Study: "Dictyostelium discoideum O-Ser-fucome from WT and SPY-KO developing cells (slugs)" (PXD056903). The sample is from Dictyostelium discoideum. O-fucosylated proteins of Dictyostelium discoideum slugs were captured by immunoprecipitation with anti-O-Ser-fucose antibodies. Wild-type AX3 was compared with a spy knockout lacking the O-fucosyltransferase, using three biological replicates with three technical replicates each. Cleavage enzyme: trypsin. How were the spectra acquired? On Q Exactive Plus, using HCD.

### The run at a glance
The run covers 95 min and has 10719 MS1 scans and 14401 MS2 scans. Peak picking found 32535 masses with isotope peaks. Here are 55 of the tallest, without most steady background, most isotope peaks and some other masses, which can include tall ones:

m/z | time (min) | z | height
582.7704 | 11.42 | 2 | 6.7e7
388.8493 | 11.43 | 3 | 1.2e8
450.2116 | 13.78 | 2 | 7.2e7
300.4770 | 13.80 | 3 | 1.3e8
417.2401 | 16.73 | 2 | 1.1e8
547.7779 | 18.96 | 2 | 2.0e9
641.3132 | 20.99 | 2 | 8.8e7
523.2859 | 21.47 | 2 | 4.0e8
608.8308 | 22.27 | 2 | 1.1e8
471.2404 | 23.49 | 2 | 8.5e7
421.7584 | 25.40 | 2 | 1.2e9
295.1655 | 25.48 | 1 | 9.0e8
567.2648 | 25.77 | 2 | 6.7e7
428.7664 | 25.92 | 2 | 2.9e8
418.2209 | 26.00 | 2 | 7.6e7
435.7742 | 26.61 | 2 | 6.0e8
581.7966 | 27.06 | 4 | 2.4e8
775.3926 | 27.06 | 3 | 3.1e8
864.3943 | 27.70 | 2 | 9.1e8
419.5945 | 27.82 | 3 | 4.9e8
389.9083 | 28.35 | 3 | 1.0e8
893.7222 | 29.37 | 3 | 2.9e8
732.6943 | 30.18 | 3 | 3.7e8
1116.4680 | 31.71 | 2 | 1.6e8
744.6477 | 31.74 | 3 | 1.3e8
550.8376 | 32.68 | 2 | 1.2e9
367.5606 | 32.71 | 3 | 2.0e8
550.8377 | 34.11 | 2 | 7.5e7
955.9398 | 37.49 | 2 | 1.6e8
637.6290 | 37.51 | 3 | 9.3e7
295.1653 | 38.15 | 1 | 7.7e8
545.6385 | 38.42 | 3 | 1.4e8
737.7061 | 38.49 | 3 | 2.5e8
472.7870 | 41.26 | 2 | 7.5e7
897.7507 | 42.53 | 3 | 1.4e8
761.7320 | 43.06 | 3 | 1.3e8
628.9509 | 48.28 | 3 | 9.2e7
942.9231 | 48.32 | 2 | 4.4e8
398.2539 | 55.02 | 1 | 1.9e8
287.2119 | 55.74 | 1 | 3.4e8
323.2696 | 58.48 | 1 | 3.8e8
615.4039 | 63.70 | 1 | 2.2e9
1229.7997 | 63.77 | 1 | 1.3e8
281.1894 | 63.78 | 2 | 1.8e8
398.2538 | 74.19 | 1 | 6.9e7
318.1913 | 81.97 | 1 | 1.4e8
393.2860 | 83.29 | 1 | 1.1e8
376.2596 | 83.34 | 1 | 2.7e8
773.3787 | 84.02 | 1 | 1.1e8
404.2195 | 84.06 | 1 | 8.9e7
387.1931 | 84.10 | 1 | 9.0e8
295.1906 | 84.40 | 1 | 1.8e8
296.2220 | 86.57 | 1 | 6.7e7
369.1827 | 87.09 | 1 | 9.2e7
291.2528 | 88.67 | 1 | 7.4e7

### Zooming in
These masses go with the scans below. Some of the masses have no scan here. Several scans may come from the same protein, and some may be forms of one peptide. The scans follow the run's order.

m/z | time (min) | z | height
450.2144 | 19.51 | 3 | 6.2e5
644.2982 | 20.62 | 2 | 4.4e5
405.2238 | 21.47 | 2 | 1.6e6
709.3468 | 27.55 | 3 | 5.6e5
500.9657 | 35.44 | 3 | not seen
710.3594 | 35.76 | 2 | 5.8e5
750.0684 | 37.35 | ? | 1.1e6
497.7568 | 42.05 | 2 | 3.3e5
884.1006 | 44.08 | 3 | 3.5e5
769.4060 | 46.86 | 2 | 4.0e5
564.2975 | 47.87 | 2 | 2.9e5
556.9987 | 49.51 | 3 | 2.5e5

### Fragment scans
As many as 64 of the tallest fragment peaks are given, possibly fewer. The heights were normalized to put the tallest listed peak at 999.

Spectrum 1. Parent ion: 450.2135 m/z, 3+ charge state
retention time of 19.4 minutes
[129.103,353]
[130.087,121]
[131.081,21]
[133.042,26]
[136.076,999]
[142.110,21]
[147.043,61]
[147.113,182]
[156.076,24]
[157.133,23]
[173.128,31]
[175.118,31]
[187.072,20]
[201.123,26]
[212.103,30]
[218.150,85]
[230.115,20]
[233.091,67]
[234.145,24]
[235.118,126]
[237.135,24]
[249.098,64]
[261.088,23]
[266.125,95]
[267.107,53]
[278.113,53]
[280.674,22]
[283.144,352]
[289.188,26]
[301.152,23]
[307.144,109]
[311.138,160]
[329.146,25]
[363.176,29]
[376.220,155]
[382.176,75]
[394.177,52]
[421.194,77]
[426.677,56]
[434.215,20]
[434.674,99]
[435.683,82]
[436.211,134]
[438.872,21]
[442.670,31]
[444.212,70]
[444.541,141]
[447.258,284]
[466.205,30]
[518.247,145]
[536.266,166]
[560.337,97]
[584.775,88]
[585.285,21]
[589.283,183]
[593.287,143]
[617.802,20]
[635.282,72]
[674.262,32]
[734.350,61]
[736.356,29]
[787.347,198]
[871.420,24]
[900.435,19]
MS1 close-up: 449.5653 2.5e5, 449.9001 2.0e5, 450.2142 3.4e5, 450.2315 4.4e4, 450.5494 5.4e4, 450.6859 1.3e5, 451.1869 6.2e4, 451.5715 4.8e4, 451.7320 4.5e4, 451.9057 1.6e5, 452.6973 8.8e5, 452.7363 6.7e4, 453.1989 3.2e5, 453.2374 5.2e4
Leading candidate: YNTVHVNDVC[Carbamidomethyl]K
Probability correct: 0.99
Protein: NAD-dependent epimerase/dehydratase family protein (DDB_G0276473, Q86HU8)
Assigned peaks:
[129.103,353] "y1-H2O"
[130.087,121] "y1-NH3"
[131.081,21] "none"
[133.042,26] "imm(C(cam))"
[136.076,999] "imm(Y)"
[142.110,21] "none"
[147.043,61] "none"
[147.113,182] "y1"
[156.076,24] "none"
[157.133,23] "none"
[173.128,31] "none"
[175.118,31] "none"
[187.072,20] "none"
[201.123,26] "none"
[212.103,30] "none"
[218.150,85] "none"
[230.115,20] "none"
[233.091,67] "none"
[234.145,24] "none"
[235.118,126] "none"
[237.135,24] "none"
[249.098,64] "none"
[261.088,23] "b2-NH3"
[266.125,95] "none"
[267.107,53] "none"
[278.113,53] "b2"
[280.674,22] "none"
[283.144,352] "none"
[289.188,26] "none"
[301.152,23] "none"
[307.144,109] "y2"
[311.138,160] "none"
[329.146,25] "VND internal"
[363.176,29] "none"
[376.220,155] "none"
[382.176,75] "none"
[394.177,52] "none"
[421.194,77] "none"
[426.677,56] "none"
[434.215,20] "none"
[434.674,99] "none"
[435.683,82] "none"
[436.211,134] "y7^2+"
[438.872,21] "none"
[442.670,31] "none"
[444.212,70] "precursor-H2O^3+"
[444.541,141] "precursor-NH3^3+"
[447.258,284] "none"
[466.205,30] "HVND internal"
[518.247,145] "none"
[536.266,166] "y9^2+"
[560.337,97] "none"
[584.775,88] "y10-NH3^2+"
[585.285,21] "none"
[589.283,183] "none"
[593.287,143] "y10^2+"
[617.802,20] "none"
[635.282,72] "y5"
[674.262,32] "none"
[734.350,61] "y6"
[736.356,29] "none"
[787.347,198] "none"
[871.420,24] "none"
[900.435,19] "none"

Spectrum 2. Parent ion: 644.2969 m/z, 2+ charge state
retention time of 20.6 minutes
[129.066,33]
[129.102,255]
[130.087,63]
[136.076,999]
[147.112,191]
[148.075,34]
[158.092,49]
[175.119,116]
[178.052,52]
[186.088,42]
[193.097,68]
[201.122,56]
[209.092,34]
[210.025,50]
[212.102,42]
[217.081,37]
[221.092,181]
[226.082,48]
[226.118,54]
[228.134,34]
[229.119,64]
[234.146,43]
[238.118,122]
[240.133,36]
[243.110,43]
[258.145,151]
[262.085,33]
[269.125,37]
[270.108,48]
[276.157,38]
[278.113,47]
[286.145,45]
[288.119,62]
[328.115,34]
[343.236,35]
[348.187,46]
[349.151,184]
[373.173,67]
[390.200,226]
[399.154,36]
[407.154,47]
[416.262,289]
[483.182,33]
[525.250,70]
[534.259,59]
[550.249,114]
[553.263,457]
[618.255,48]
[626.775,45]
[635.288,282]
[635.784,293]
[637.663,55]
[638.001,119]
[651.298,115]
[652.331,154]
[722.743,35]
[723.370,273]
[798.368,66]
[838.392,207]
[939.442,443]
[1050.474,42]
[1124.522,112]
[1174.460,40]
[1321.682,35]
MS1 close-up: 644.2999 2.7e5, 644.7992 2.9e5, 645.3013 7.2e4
Leading candidate: YGQTDAVYNEK
Probability correct: 0.99
Protein: NAD-dependent epimerase/dehydratase family protein (DDB_G0276473, Q86HU8)
Assigned peaks:
[129.066,33] "none"
[129.102,255] "y1-H2O"
[130.087,63] "y1-NH3"
[136.076,999] "imm(Y)"
[147.112,191] "y1"
[148.075,34] "none"
[158.092,49] "GQ-CO internal"
[175.119,116] "none"
[178.052,52] "none"
[186.088,42] "GQ internal"
[193.097,68] "a2"
[201.122,56] "none"
[209.092,34] "none"
[210.025,50] "none"
[212.102,42] "none"
[217.081,37] "TD internal"
[221.092,181] "b2"
[226.082,48] "none"
[226.118,54] "none"
[228.134,34] "none"
[229.119,64] "none"
[234.146,43] "none"
[238.118,122] "none"
[240.133,36] "none"
[243.110,43] "none"
[258.145,151] "y2-H2O"
[262.085,33] "none"
[269.125,37] "none"
[270.108,48] "TDA-H2O internal"
[276.157,38] "y2"
[278.113,47] "YN internal"
[286.145,45] "none"
[288.119,62] "TDA internal"
[328.115,34] "none"
[343.236,35] "none"
[348.187,46] "none"
[349.151,184] "b3"
[373.173,67] "y3-NH3"
[390.200,226] "y3"
[399.154,36] "none"
[407.154,47] "YNE internal"
[416.262,289] "none"
[483.182,33] "none"
[525.250,70] "y9-H2O^2+"
[534.259,59] "y9^2+"
[550.249,114] "none"
[553.263,457] "y4"
[618.255,48] "b6-H2O"
[626.775,45] "none"
[635.288,282] "precursor-H2O^2+"
[635.784,293] "precursor-NH3^2+"
[637.663,55] "none"
[638.001,119] "none"
[651.298,115] "none"
[652.331,154] "y5"
[722.743,35] "none"
[723.370,273] "y6"
[798.368,66] "none"
[838.392,207] "y7"
[939.442,443] "y8"
[1050.474,42] "y9-NH3"
[1124.522,112] "y10"
[1174.460,40] "none"
[1321.682,35] "none"

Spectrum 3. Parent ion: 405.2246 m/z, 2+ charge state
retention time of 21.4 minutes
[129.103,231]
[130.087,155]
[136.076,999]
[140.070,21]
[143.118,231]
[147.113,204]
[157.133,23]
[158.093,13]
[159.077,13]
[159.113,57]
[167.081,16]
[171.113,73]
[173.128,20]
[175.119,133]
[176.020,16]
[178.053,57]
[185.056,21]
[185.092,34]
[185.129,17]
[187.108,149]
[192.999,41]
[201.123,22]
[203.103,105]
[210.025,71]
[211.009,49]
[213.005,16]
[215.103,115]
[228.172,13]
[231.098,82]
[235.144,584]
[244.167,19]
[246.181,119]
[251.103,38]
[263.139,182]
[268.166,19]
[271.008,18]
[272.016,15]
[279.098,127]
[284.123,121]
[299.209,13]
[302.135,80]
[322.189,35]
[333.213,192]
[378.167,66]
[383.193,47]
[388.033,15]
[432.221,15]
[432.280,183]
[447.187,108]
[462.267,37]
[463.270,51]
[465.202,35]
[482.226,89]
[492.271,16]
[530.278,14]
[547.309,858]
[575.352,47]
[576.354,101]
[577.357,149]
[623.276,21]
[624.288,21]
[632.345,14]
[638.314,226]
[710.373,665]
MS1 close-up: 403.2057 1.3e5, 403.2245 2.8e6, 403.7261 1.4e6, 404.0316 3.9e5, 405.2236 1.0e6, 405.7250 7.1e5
Leading candidate: VYDVSVK
Probability correct: 0.99
Protein: NAD-dependent epimerase/dehydratase family protein (DDB_G0276473, Q86HU8)
Assigned peaks:
[129.103,231] "y1-H2O"
[130.087,155] "y1-NH3"
[136.076,999] "imm(Y)"
[140.070,21] "none"
[143.118,231] "none"
[147.113,204] "y1"
[157.133,23] "none"
[158.093,13] "none"
[159.077,13] "none"
[159.113,57] "VS-CO internal"
[167.081,16] "none"
[171.113,73] "none"
[173.128,20] "none"
[175.119,133] "none"
[176.020,16] "none"
[178.053,57] "none"
[185.056,21] "none"
[185.092,34] "none"
[185.129,17] "none"
[187.108,149] "VS internal"
[192.999,41] "none"
[201.123,22] "none"
[203.103,105] "none"
[210.025,71] "none"
[211.009,49] "none"
[213.005,16] "none"
[215.103,115] "DV internal"
[228.172,13] "y2-H2O"
[231.098,82] "none"
[235.144,584] "a2"
[244.167,19] "none"
[246.181,119] "y2"
[251.103,38] "YD-CO internal"
[263.139,182] "b2"
[268.166,19] "none"
[271.008,18] "none"
[272.016,15] "none"
[279.098,127] "YD internal"
[284.123,121] "DVS-H2O internal"
[299.209,13] "none"
[302.135,80] "DVS internal"
[322.189,35] "none"
[333.213,192] "y3"
[378.167,66] "b3"
[383.193,47] "none"
[388.033,15] "none"
[432.221,15] "none"
[432.280,183] "y4"
[447.187,108] "none"
[462.267,37] "none"
[463.270,51] "none"
[465.202,35] "YDVS internal"
[482.226,89] "none"
[492.271,16] "none"
[530.278,14] "y5-NH3"
[547.309,858] "y5"
[575.352,47] "none"
[576.354,101] "none"
[577.357,149] "none"
[623.276,21] "none"
[624.288,21] "none"
[632.345,14] "none"
[638.314,226] "none"
[710.373,665] "y6"

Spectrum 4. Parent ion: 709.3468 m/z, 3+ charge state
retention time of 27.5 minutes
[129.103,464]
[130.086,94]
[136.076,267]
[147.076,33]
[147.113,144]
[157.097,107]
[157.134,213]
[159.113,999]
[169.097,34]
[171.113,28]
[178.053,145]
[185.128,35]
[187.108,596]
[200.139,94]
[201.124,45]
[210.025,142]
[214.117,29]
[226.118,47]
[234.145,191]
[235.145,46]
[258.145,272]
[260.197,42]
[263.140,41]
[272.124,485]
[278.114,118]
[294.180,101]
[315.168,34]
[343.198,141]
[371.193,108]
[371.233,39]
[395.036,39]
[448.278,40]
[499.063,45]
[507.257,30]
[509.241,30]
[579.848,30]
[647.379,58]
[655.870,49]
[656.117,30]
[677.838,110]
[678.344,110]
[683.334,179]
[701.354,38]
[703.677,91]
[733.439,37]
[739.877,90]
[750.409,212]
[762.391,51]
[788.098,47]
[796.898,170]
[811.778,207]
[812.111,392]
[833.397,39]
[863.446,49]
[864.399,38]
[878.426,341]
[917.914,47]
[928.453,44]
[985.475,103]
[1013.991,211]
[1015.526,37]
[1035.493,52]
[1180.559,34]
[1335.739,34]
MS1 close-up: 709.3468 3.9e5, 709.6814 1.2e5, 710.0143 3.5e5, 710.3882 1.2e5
Leading candidate: VGDVYNLSDKGDTDAQTISK
Probability correct: 0.99
Protein: NAD-dependent epimerase/dehydratase family protein (DDB_G0276473, Q86HU8)
Assigned peaks:
[129.103,464] "a2"
[130.086,94] "y1-NH3"
[136.076,267] "imm(Y)"
[147.076,33] "none"
[147.113,144] "y1"
[157.097,107] "b2"
[157.134,213] "none"
[159.113,999] "none"
[169.097,34] "none"
[171.113,28] "none"
[178.053,145] "none"
[185.128,35] "none"
[187.108,596] "none"
[200.139,94] "none"
[201.124,45] "LS internal"
[210.025,142] "none"
[214.117,29] "none"
[226.118,47] "none"
[234.145,191] "y2"
[235.145,46] "VY-CO internal"
[258.145,272] "none"
[260.197,42] "none"
[263.140,41] "VY internal"
[272.124,485] "b3"
[278.114,118] "YN internal"
[294.180,101] "none"
[315.168,34] "NLS internal"
[343.198,141] "a4"
[371.193,108] "b4"
[371.233,39] "none"
[395.036,39] "none"
[448.278,40] "y4"
[499.063,45] "none"
[507.257,30] "none"
[509.241,30] "y10-H2O^2+"
[579.848,30] "none"
[647.379,58] "y6"
[655.870,49] "none"
[656.117,30] "none"
[677.838,110] "none"
[678.344,110] "none"
[683.334,179] "y13^2+"
[701.354,38] "none"
[703.677,91] "precursor-NH3^3+"
[733.439,37] "none"
[739.877,90] "y14^2+"
[750.409,212] "none"
[762.391,51] "y7"
[788.098,47] "none"
[796.898,170] "y15^2+"
[811.778,207] "none"
[812.111,392] "none"
[833.397,39] "none"
[863.446,49] "y8"
[864.399,38] "none"
[878.426,341] "y16^2+"
[917.914,47] "none"
[928.453,44] "none"
[985.475,103] "y18^2+"
[1013.991,211] "y19^2+"
[1015.526,37] "none"
[1035.493,52] "y10"
[1180.559,34] "none"
[1335.739,34] "none"

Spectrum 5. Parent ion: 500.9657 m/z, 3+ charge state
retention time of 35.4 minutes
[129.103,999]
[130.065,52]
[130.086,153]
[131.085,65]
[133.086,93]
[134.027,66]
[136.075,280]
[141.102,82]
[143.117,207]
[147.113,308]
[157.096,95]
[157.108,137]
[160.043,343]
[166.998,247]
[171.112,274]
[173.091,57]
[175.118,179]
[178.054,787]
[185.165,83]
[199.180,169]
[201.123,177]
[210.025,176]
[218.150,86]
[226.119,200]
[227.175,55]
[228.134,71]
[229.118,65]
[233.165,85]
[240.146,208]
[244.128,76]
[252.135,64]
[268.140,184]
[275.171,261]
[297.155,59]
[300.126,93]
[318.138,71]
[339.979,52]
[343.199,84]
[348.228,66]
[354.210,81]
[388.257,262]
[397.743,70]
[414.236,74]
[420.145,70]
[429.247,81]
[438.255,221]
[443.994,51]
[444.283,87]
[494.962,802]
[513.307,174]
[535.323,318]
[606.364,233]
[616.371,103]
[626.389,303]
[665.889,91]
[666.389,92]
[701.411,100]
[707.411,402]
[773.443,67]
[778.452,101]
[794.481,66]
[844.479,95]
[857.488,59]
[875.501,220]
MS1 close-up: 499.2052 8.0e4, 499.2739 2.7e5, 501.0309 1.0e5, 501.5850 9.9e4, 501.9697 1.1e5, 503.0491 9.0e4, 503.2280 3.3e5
Leading candidate: VADKVLPATAFLGAK
Probability correct: 0.99
Protein: NAD-dependent epimerase/dehydratase family protein (DDB_G0276473, Q86HU8)
Assigned peaks:
[129.103,999] "y1-H2O"
[130.065,52] "none"
[130.086,153] "y1-NH3"
[131.085,65] "none"
[133.086,93] "none"
[134.027,66] "none"
[136.075,280] "none"
[141.102,82] "none"
[143.117,207] "a2"
[147.113,308] "y1"
[157.096,95] "none"
[157.108,137] "none"
[160.043,343] "none"
[166.998,247] "none"
[171.112,274] "b2"
[173.091,57] "AT internal"
[175.118,179] "none"
[178.054,787] "none"
[185.165,83] "none"
[199.180,169] "none"
[201.123,177] "y2-NH3"
[210.025,176] "none"
[218.150,86] "y2"
[226.119,200] "none"
[227.175,55] "none"
[228.134,71] "none"
[229.118,65] "none"
[233.165,85] "none"
[240.146,208] "none"
[244.128,76] "DK internal"
[252.135,64] "none"
[268.140,184] "none"
[275.171,261] "y3"
[297.155,59] "none"
[300.126,93] "none"
[318.138,71] "none"
[339.979,52] "none"
[343.199,84] "DKV internal"
[348.228,66] "none"
[354.210,81] "y7^2+"
[388.257,262] "y4"
[397.743,70] "b8^2+"
[414.236,74] "b4"
[420.145,70] "none"
[429.247,81] "y9-H2O^2+"
[438.255,221] "y9^2+"
[443.994,51] "none"
[444.283,87] "none"
[494.962,802] "precursor-H2O^3+"
[513.307,174] "b5"
[535.323,318] "y5"
[606.364,233] "y6"
[616.371,103] "none"
[626.389,303] "b6"
[665.889,91] "y13^2+"
[666.389,92] "y13^2+ iso1"
[701.411,100] "y14^2+"
[707.411,402] "y7"
[773.443,67] "none"
[778.452,101] "y8"
[794.481,66] "b8"
[844.479,95] "none"
[857.488,59] "y9-H2O"
[875.501,220] "y9"

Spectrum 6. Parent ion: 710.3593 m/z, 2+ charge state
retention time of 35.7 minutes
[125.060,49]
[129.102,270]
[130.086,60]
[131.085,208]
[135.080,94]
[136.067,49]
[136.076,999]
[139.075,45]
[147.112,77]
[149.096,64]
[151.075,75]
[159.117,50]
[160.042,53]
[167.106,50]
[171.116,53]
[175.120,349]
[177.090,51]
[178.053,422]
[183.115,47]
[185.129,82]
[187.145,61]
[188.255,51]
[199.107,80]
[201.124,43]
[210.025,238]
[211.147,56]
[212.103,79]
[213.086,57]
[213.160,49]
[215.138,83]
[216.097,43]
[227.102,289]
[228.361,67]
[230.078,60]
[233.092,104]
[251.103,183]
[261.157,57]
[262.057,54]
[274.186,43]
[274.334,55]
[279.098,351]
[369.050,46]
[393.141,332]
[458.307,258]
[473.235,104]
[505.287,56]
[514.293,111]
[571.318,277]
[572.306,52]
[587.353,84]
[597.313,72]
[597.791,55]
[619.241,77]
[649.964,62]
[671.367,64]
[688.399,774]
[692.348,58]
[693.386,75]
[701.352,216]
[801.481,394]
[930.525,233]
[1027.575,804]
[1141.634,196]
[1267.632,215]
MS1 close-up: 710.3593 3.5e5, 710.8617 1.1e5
Leading candidate: YDNPEITEALVR
Probability correct: 0.99
Protein: NAD-dependent epimerase/dehydratase family protein (DDB_G0276473, Q86HU8)
Assigned peaks:
[125.060,49] "none"
[129.102,270] "none"
[130.086,60] "none"
[131.085,208] "none"
[135.080,94] "none"
[136.067,49] "none"
[136.076,999] "imm(Y)"
[139.075,45] "none"
[147.112,77] "none"
[149.096,64] "none"
[151.075,75] "none"
[159.117,50] "none"
[160.042,53] "none"
[167.106,50] "none"
[171.116,53] "none"
[175.120,349] "y1"
[177.090,51] "none"
[178.053,422] "none"
[183.115,47] "none"
[185.129,82] "AL internal"
[187.145,61] "IT-CO internal"
[188.255,51] "none"
[199.107,80] "PE-CO internal"
[201.124,43] "none"
[210.025,238] "none"
[211.147,56] "none"
[212.103,79] "NP internal"
[213.086,57] "none"
[213.160,49] "LV internal"
[215.138,83] "IT internal"
[216.097,43] "none"
[227.102,289] "PE internal"
[228.361,67] "none"
[230.078,60] "DN internal"
[233.092,104] "none"
[251.103,183] "a2"
[261.157,57] "none"
[262.057,54] "none"
[274.186,43] "y2"
[274.334,55] "none"
[279.098,351] "b2"
[369.050,46] "none"
[393.141,332] "b3"
[458.307,258] "y4"
[473.235,104] "none"
[505.287,56] "y9-H2O^2+"
[514.293,111] "y9^2+"
[571.318,277] "y10^2+"
[572.306,52] "none"
[587.353,84] "y5"
[597.313,72] "none"
[597.791,55] "none"
[619.241,77] "b5"
[649.964,62] "none"
[671.367,64] "y6-NH3"
[688.399,774] "y6"
[692.348,58] "none"
[693.386,75] "none"
[701.352,216] "precursor-H2O^2+"
[801.481,394] "y7"
[930.525,233] "y8"
[1027.575,804] "y9"
[1141.634,196] "y10"
[1267.632,215] "none"

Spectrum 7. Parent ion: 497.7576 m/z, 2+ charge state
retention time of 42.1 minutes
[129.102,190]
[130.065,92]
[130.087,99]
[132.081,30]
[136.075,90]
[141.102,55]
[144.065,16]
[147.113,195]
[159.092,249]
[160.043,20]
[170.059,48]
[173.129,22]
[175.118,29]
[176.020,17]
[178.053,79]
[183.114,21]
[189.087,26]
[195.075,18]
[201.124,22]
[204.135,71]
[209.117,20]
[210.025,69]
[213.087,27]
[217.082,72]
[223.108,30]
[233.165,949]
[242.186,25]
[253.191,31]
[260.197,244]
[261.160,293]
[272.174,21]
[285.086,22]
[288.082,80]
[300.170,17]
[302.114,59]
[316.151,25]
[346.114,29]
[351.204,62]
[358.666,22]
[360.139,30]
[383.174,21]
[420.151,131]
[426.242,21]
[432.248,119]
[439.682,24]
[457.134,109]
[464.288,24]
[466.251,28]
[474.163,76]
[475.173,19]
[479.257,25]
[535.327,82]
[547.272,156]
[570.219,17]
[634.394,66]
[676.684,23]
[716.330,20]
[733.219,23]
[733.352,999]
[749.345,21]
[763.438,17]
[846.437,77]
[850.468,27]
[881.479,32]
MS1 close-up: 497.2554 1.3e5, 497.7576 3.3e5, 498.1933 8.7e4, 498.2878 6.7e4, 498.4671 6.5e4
Leading candidate: FLWDGDLK as its M+1 isotope
Probability correct: 0.99
Protein: NAD-dependent epimerase/dehydratase family protein (DDB_G0276473, Q86HU8)
Assigned peaks:
[129.102,190] "y1-H2O"
[130.065,92] "none"
[130.087,99] "y1-NH3"
[132.081,30] "none"
[136.075,90] "none"
[141.102,55] "none"
[144.065,16] "none"
[147.113,195] "y1"
[159.092,249] "imm(W)"
[160.043,20] "none"
[170.059,48] "none"
[173.129,22] "none"
[175.118,29] "none"
[176.020,17] "none"
[178.053,79] "none"
[183.114,21] "none"
[189.087,26] "none"
[195.075,18] "none"
[201.124,22] "none"
[204.135,71] "none"
[209.117,20] "none"
[210.025,69] "none"
[213.087,27] "none"
[217.082,72] "none"
[223.108,30] "none"
[233.165,949] "a2"
[242.186,25] "y2-H2O"
[253.191,31] "none"
[260.197,244] "y2"
[261.160,293] "b2"
[272.174,21] "LW-CO internal"
[285.086,22] "none"
[288.082,80] "DGD internal"
[300.170,17] "LW internal"
[302.114,59] "WD internal"
[316.151,25] "none"
[346.114,29] "none"
[351.204,62] "none"
[358.666,22] "y6-NH3^2+"
[360.139,30] "none"
[383.174,21] "none"
[420.151,131] "none"
[426.242,21] "none"
[432.248,119] "y4"
[439.682,24] "none"
[457.134,109] "none"
[464.288,24] "none"
[466.251,28] "none"
[474.163,76] "WDGD internal"
[475.173,19] "none"
[479.257,25] "none"
[535.327,82] "none"
[547.272,156] "y5"
[570.219,17] "none"
[634.394,66] "none"
[676.684,23] "none"
[716.330,20] "y6-NH3"
[733.219,23] "none"
[733.352,999] "y6"
[749.345,21] "none"
[763.438,17] "none"
[846.437,77] "y7"
[850.468,27] "none"
[881.479,32] "none"

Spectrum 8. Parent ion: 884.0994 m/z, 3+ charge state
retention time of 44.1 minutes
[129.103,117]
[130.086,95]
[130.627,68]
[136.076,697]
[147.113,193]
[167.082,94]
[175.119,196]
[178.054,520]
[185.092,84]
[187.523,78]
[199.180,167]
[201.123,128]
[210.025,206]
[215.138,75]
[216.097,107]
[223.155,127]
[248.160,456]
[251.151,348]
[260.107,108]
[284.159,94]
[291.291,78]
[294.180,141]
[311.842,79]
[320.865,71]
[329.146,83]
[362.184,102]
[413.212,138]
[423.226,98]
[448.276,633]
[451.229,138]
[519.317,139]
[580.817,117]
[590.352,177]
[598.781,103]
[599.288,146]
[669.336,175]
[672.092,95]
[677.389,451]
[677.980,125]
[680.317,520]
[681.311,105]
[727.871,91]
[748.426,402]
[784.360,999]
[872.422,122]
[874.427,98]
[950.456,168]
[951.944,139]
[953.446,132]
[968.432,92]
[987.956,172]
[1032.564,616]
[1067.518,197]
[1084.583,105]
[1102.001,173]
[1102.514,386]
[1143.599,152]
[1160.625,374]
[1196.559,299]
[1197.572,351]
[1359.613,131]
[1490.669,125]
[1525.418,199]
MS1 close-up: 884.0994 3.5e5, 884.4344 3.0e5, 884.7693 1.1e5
Leading candidate: HLEAFADPSVEYMQGNLASAASITK
Probability correct: 0.99
Protein: NAD-dependent epimerase/dehydratase family protein (DDB_G0276473, Q86HU8)
Assigned peaks:
[129.103,117] "y1-H2O"
[130.086,95] "y1-NH3"
[130.627,68] "none"
[136.076,697] "imm(Y)"
[147.113,193] "y1"
[167.082,94] "PS-H2O internal"
[175.119,196] "none"
[178.054,520] "none"
[185.092,84] "PS internal"
[187.523,78] "none"
[199.180,167] "none"
[201.123,128] "SI internal"
[210.025,206] "none"
[215.138,75] "IT internal"
[216.097,107] "none"
[223.155,127] "a2"
[248.160,456] "y2"
[251.151,348] "b2"
[260.107,108] "MQ internal"
[284.159,94] "PSV internal"
[291.291,78] "none"
[294.180,141] "none"
[311.842,79] "none"
[320.865,71] "none"
[329.146,83] "none"
[362.184,102] "b3-H2O"
[413.212,138] "QGNL internal"
[423.226,98] "none"
[448.276,633] "y4"
[451.229,138] "b4"
[519.317,139] "y5"
[580.817,117] "y12^2+"
[590.352,177] "y6"
[598.781,103] "b11^2+"
[599.288,146] "b11^2+ iso1"
[669.336,175] "b6"
[672.092,95] "none"
[677.389,451] "y7"
[677.980,125] "none"
[680.317,520] "b12^2+"
[681.311,105] "none"
[727.871,91] "y14^2+"
[748.426,402] "y8"
[784.360,999] "b7"
[872.422,122] "none"
[874.427,98] "none"
[950.456,168] "none"
[951.944,139] "b17^2+"
[953.446,132] "none"
[968.432,92] "b9"
[987.956,172] "none"
[1032.564,616] "y11"
[1067.518,197] "b10"
[1084.583,105] "none"
[1102.001,173] "b21^2+"
[1102.514,386] "none"
[1143.599,152] "y12-NH3"
[1160.625,374] "y12"
[1196.559,299] "b11"
[1197.572,351] "b11 iso1"
[1359.613,131] "b12"
[1490.669,125] "b13"
[1525.418,199] "none"

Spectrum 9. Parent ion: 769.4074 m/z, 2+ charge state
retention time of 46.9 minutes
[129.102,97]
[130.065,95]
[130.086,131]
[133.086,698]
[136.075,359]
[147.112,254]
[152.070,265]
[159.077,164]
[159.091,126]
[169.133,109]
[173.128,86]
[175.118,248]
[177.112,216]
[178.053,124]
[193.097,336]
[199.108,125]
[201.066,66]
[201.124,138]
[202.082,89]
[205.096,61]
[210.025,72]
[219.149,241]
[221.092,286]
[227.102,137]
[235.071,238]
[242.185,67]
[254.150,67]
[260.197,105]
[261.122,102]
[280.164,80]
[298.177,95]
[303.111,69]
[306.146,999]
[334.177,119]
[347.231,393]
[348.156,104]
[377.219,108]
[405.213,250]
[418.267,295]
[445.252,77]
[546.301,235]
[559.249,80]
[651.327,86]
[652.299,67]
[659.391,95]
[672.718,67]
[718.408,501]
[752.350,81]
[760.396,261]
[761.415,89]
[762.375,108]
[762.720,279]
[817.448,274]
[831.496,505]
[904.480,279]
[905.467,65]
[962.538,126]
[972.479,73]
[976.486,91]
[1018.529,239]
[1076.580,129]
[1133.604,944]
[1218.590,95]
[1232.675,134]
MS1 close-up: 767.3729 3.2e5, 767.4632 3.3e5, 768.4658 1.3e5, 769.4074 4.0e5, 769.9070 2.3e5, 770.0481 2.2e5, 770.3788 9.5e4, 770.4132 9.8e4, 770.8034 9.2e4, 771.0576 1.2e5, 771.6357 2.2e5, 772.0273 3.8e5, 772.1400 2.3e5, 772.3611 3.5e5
Leading candidate: TGFVGNMLSNVASLK
Probability correct: 0.99
Protein: NAD-dependent epimerase/dehydratase family protein (DDB_G0276473, Q86HU8)
Assigned peaks:
[129.102,97] "y1-H2O"
[130.065,95] "none"
[130.086,131] "y1-NH3"
[133.086,698] "none"
[136.075,359] "none"
[147.112,254] "y1"
[152.070,265] "none"
[159.077,164] "b2"
[159.091,126] "none"
[169.133,109] "none"
[173.128,86] "LS-CO internal"
[175.118,248] "none"
[177.112,216] "none"
[178.053,124] "none"
[193.097,336] "none"
[199.108,125] "none"
[201.066,66] "none"
[201.124,138] "LS internal"
[202.082,89] "SN internal"
[205.096,61] "GF internal"
[210.025,72] "none"
[219.149,241] "none"
[221.092,286] "none"
[227.102,137] "none"
[235.071,238] "none"
[242.185,67] "y2-H2O"
[254.150,67] "none"
[260.197,105] "y2"
[261.122,102] "none"
[280.164,80] "none"
[298.177,95] "none"
[303.111,69] "GNM internal"
[306.146,999] "b3"
[334.177,119] "none"
[347.231,393] "y3"
[348.156,104] "none"
[377.219,108] "a4"
[405.213,250] "b4"
[418.267,295] "y4"
[445.252,77] "none"
[546.301,235] "none"
[559.249,80] "b6-NH3"
[651.327,86] "none"
[652.299,67] "none"
[659.391,95] "none"
[672.718,67] "none"
[718.408,501] "y7"
[752.350,81] "none"
[760.396,261] "precursor-H2O^2+"
[761.415,89] "none"
[762.375,108] "none"
[762.720,279] "none"
[817.448,274] "none"
[831.496,505] "y8"
[904.480,279] "none"
[905.467,65] "none"
[962.538,126] "y9"
[972.479,73] "none"
[976.486,91] "none"
[1018.529,239] "none"
[1076.580,129] "y10"
[1133.604,944] "y11"
[1218.590,95] "none"
[1232.675,134] "y12"

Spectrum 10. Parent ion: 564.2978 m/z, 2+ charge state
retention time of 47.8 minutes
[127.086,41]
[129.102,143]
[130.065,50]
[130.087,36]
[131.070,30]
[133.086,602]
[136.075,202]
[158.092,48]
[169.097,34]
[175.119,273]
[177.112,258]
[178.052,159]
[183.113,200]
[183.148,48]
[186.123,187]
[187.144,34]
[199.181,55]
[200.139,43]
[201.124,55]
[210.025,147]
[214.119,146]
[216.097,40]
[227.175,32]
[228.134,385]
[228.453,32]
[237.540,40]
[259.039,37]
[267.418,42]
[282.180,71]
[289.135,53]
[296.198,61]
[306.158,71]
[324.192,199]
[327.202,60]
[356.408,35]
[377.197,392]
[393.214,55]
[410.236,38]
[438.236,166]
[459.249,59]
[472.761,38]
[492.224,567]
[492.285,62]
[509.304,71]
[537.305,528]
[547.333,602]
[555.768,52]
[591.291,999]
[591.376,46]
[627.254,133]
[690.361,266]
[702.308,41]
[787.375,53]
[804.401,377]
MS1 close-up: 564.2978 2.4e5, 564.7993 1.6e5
Leading candidate: [Gln->pyro-Glu]-QVINVVDAMR
Probability correct: 0.99
Protein: Translationally-controlled tumor protein homolog 1 (DDB_G0282853, Q54RX6)
Assigned peaks:
[127.086,41] "none"
[129.102,143] "none"
[130.065,50] "none"
[130.087,36] "none"
[131.070,30] "none"
[133.086,602] "none"
[136.075,202] "none"
[158.092,48] "y1-NH3"
[169.097,34] "none"
[175.119,273] "y1"
[177.112,258] "none"
[178.052,159] "none"
[183.113,200] "a2"
[183.148,48] "none"
[186.123,187] "NV-CO internal"
[187.144,34] "none"
[199.181,55] "none"
[200.139,43] "IN-CO internal"
[201.124,55] "none"
[210.025,147] "none"
[214.119,146] "NV internal"
[216.097,40] "none"
[227.175,32] "none"
[228.134,385] "IN internal"
[228.453,32] "none"
[237.540,40] "none"
[259.039,37] "none"
[267.418,42] "none"
[282.180,71] "none"
[289.135,53] "y2-NH3"
[296.198,61] "a3"
[306.158,71] "y2"
[324.192,199] "b3"
[327.202,60] "VIN internal"
[356.408,35] "none"
[377.197,392] "y3"
[393.214,55] "none"
[410.236,38] "none"
[438.236,166] "b4"
[459.249,59] "y8^2+"
[472.761,38] "none"
[492.224,567] "y4"
[492.285,62] "none"
[509.304,71] "none"
[537.305,528] "b5"
[547.333,602] "none"
[555.768,52] "none"
[591.291,999] "y5"
[591.376,46] "none"
[627.254,133] "none"
[690.361,266] "y6"
[702.308,41] "none"
[787.375,53] "y7-NH3"
[804.401,377] "y7"

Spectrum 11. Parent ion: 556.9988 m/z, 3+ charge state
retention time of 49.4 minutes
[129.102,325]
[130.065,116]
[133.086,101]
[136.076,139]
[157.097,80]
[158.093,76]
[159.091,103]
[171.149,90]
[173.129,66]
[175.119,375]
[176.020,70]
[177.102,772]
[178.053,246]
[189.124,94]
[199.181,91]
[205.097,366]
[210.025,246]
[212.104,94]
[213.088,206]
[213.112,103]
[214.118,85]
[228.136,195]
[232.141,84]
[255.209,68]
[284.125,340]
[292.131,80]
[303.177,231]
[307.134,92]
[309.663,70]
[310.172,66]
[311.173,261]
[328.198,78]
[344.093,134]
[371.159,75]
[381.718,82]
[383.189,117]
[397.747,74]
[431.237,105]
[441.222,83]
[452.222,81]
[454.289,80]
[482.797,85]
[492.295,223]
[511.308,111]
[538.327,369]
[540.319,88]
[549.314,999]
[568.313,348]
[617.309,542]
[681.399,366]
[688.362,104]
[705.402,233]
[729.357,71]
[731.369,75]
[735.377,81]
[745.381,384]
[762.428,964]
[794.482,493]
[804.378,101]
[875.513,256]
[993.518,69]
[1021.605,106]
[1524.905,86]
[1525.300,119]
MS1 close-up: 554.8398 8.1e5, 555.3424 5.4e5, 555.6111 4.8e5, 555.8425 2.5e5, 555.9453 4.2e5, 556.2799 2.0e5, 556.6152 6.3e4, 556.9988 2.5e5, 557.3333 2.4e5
Leading candidate: [Acetyl]-SKPNVLILGGVGFIGR
Probability correct: 0.99
Protein: NAD-dependent epimerase/dehydratase family protein (DDB_G0276473, Q86HU8)
Assigned peaks:
[129.102,325] "GV-CO internal"
[130.065,116] "none"
[133.086,101] "none"
[136.076,139] "none"
[157.097,80] "GV internal"
[158.093,76] "y1-NH3"
[159.091,103] "none"
[171.149,90] "none"
[173.129,66] "none"
[175.119,375] "y1"
[176.020,70] "none"
[177.102,772] "GF-CO internal"
[178.053,246] "none"
[189.124,94] "none"
[199.181,91] "none"
[205.097,366] "GF internal"
[210.025,246] "none"
[212.104,94] "PN internal"
[213.088,206] "none"
[213.112,103] "none"
[214.118,85] "NV internal"
[228.136,195] "LGG internal"
[232.141,84] "y2"
[255.209,68] "none"
[284.125,340] "none"
[292.131,80] "none"
[303.177,231] "none"
[307.134,92] "none"
[309.663,70] "none"
[310.172,66] "none"
[311.173,261] "PNV internal"
[328.198,78] "y3-NH3"
[344.093,134] "none"
[371.159,75] "none"
[381.718,82] "y8^2+"
[383.189,117] "none"
[397.747,74] "b7^2+"
[431.237,105] "none"
[441.222,83] "none"
[452.222,81] "b4-NH3"
[454.289,80] "b8^2+"
[482.797,85] "b9^2+"
[492.295,223] "y4"
[511.308,111] "b10^2+"
[538.327,369] "none"
[540.319,88] "a5"
[549.314,999] "y5"
[568.313,348] "b5"
[617.309,542] "none"
[681.399,366] "b6"
[688.362,104] "none"
[705.402,233] "y7"
[729.357,71] "none"
[731.369,75] "none"
[735.377,81] "none"
[745.381,384] "none"
[762.428,964] "y8"
[794.482,493] "b7"
[804.378,101] "none"
[875.513,256] "y9"
[993.518,69] "none"
[1021.605,106] "b10"
[1524.905,86] "none"
[1525.300,119] "none"

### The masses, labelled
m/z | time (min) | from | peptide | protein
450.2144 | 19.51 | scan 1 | YNTVHVNDVC[Carbamidomethyl]K | NAD-dependent epimerase/dehydratase family protein (Q86HU8)
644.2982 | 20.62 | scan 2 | YGQTDAVYNEK | NAD-dependent epimerase/dehydratase family protein (Q86HU8)
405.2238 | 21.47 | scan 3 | VYDVSVK | NAD-dependent epimerase/dehydratase family protein (Q86HU8)
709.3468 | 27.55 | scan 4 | VGDVYNLSDKGDTDAQTISK | NAD-dependent epimerase/dehydratase family protein (Q86HU8)
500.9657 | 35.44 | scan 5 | VADKVLPATAFLGAK | NAD-dependent epimerase/dehydratase family protein (Q86HU8)
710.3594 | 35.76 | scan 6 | YDNPEITEALVR | NAD-dependent epimerase/dehydratase family protein (Q86HU8)
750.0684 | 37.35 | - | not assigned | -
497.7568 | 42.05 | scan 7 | FLWDGDLK as its M+1 isotope | NAD-dependent epimerase/dehydratase family protein (Q86HU8)
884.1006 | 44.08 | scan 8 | HLEAFADPSVEYMQGNLASAASITK | NAD-dependent epimerase/dehydratase family protein (Q86HU8)
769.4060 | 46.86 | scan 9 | TGFVGNMLSNVASLK | NAD-dependent epimerase/dehydratase family protein (Q86HU8)
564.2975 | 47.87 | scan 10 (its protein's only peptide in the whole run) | [Gln->pyro-Glu]-QVINVVDAMR | DDB_G0282853 (rests on one peptide)
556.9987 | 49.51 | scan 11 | [Acetyl]-SKPNVLILGGVGFIGR | NAD-dependent epimerase/dehydratase family protein (Q86HU8)

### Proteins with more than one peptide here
- Scans 1, 2, 3, 4, 5, 6, 7, 8, 9 and 11: 10 peptides of NAD-dependent epimerase/dehydratase family protein (DDB_G0276473, Q86HU8). These scans cover residues 2-17, 34-73, 94-111, 207-225, 236-255, 265-279 and 337-348 of its 363 residues.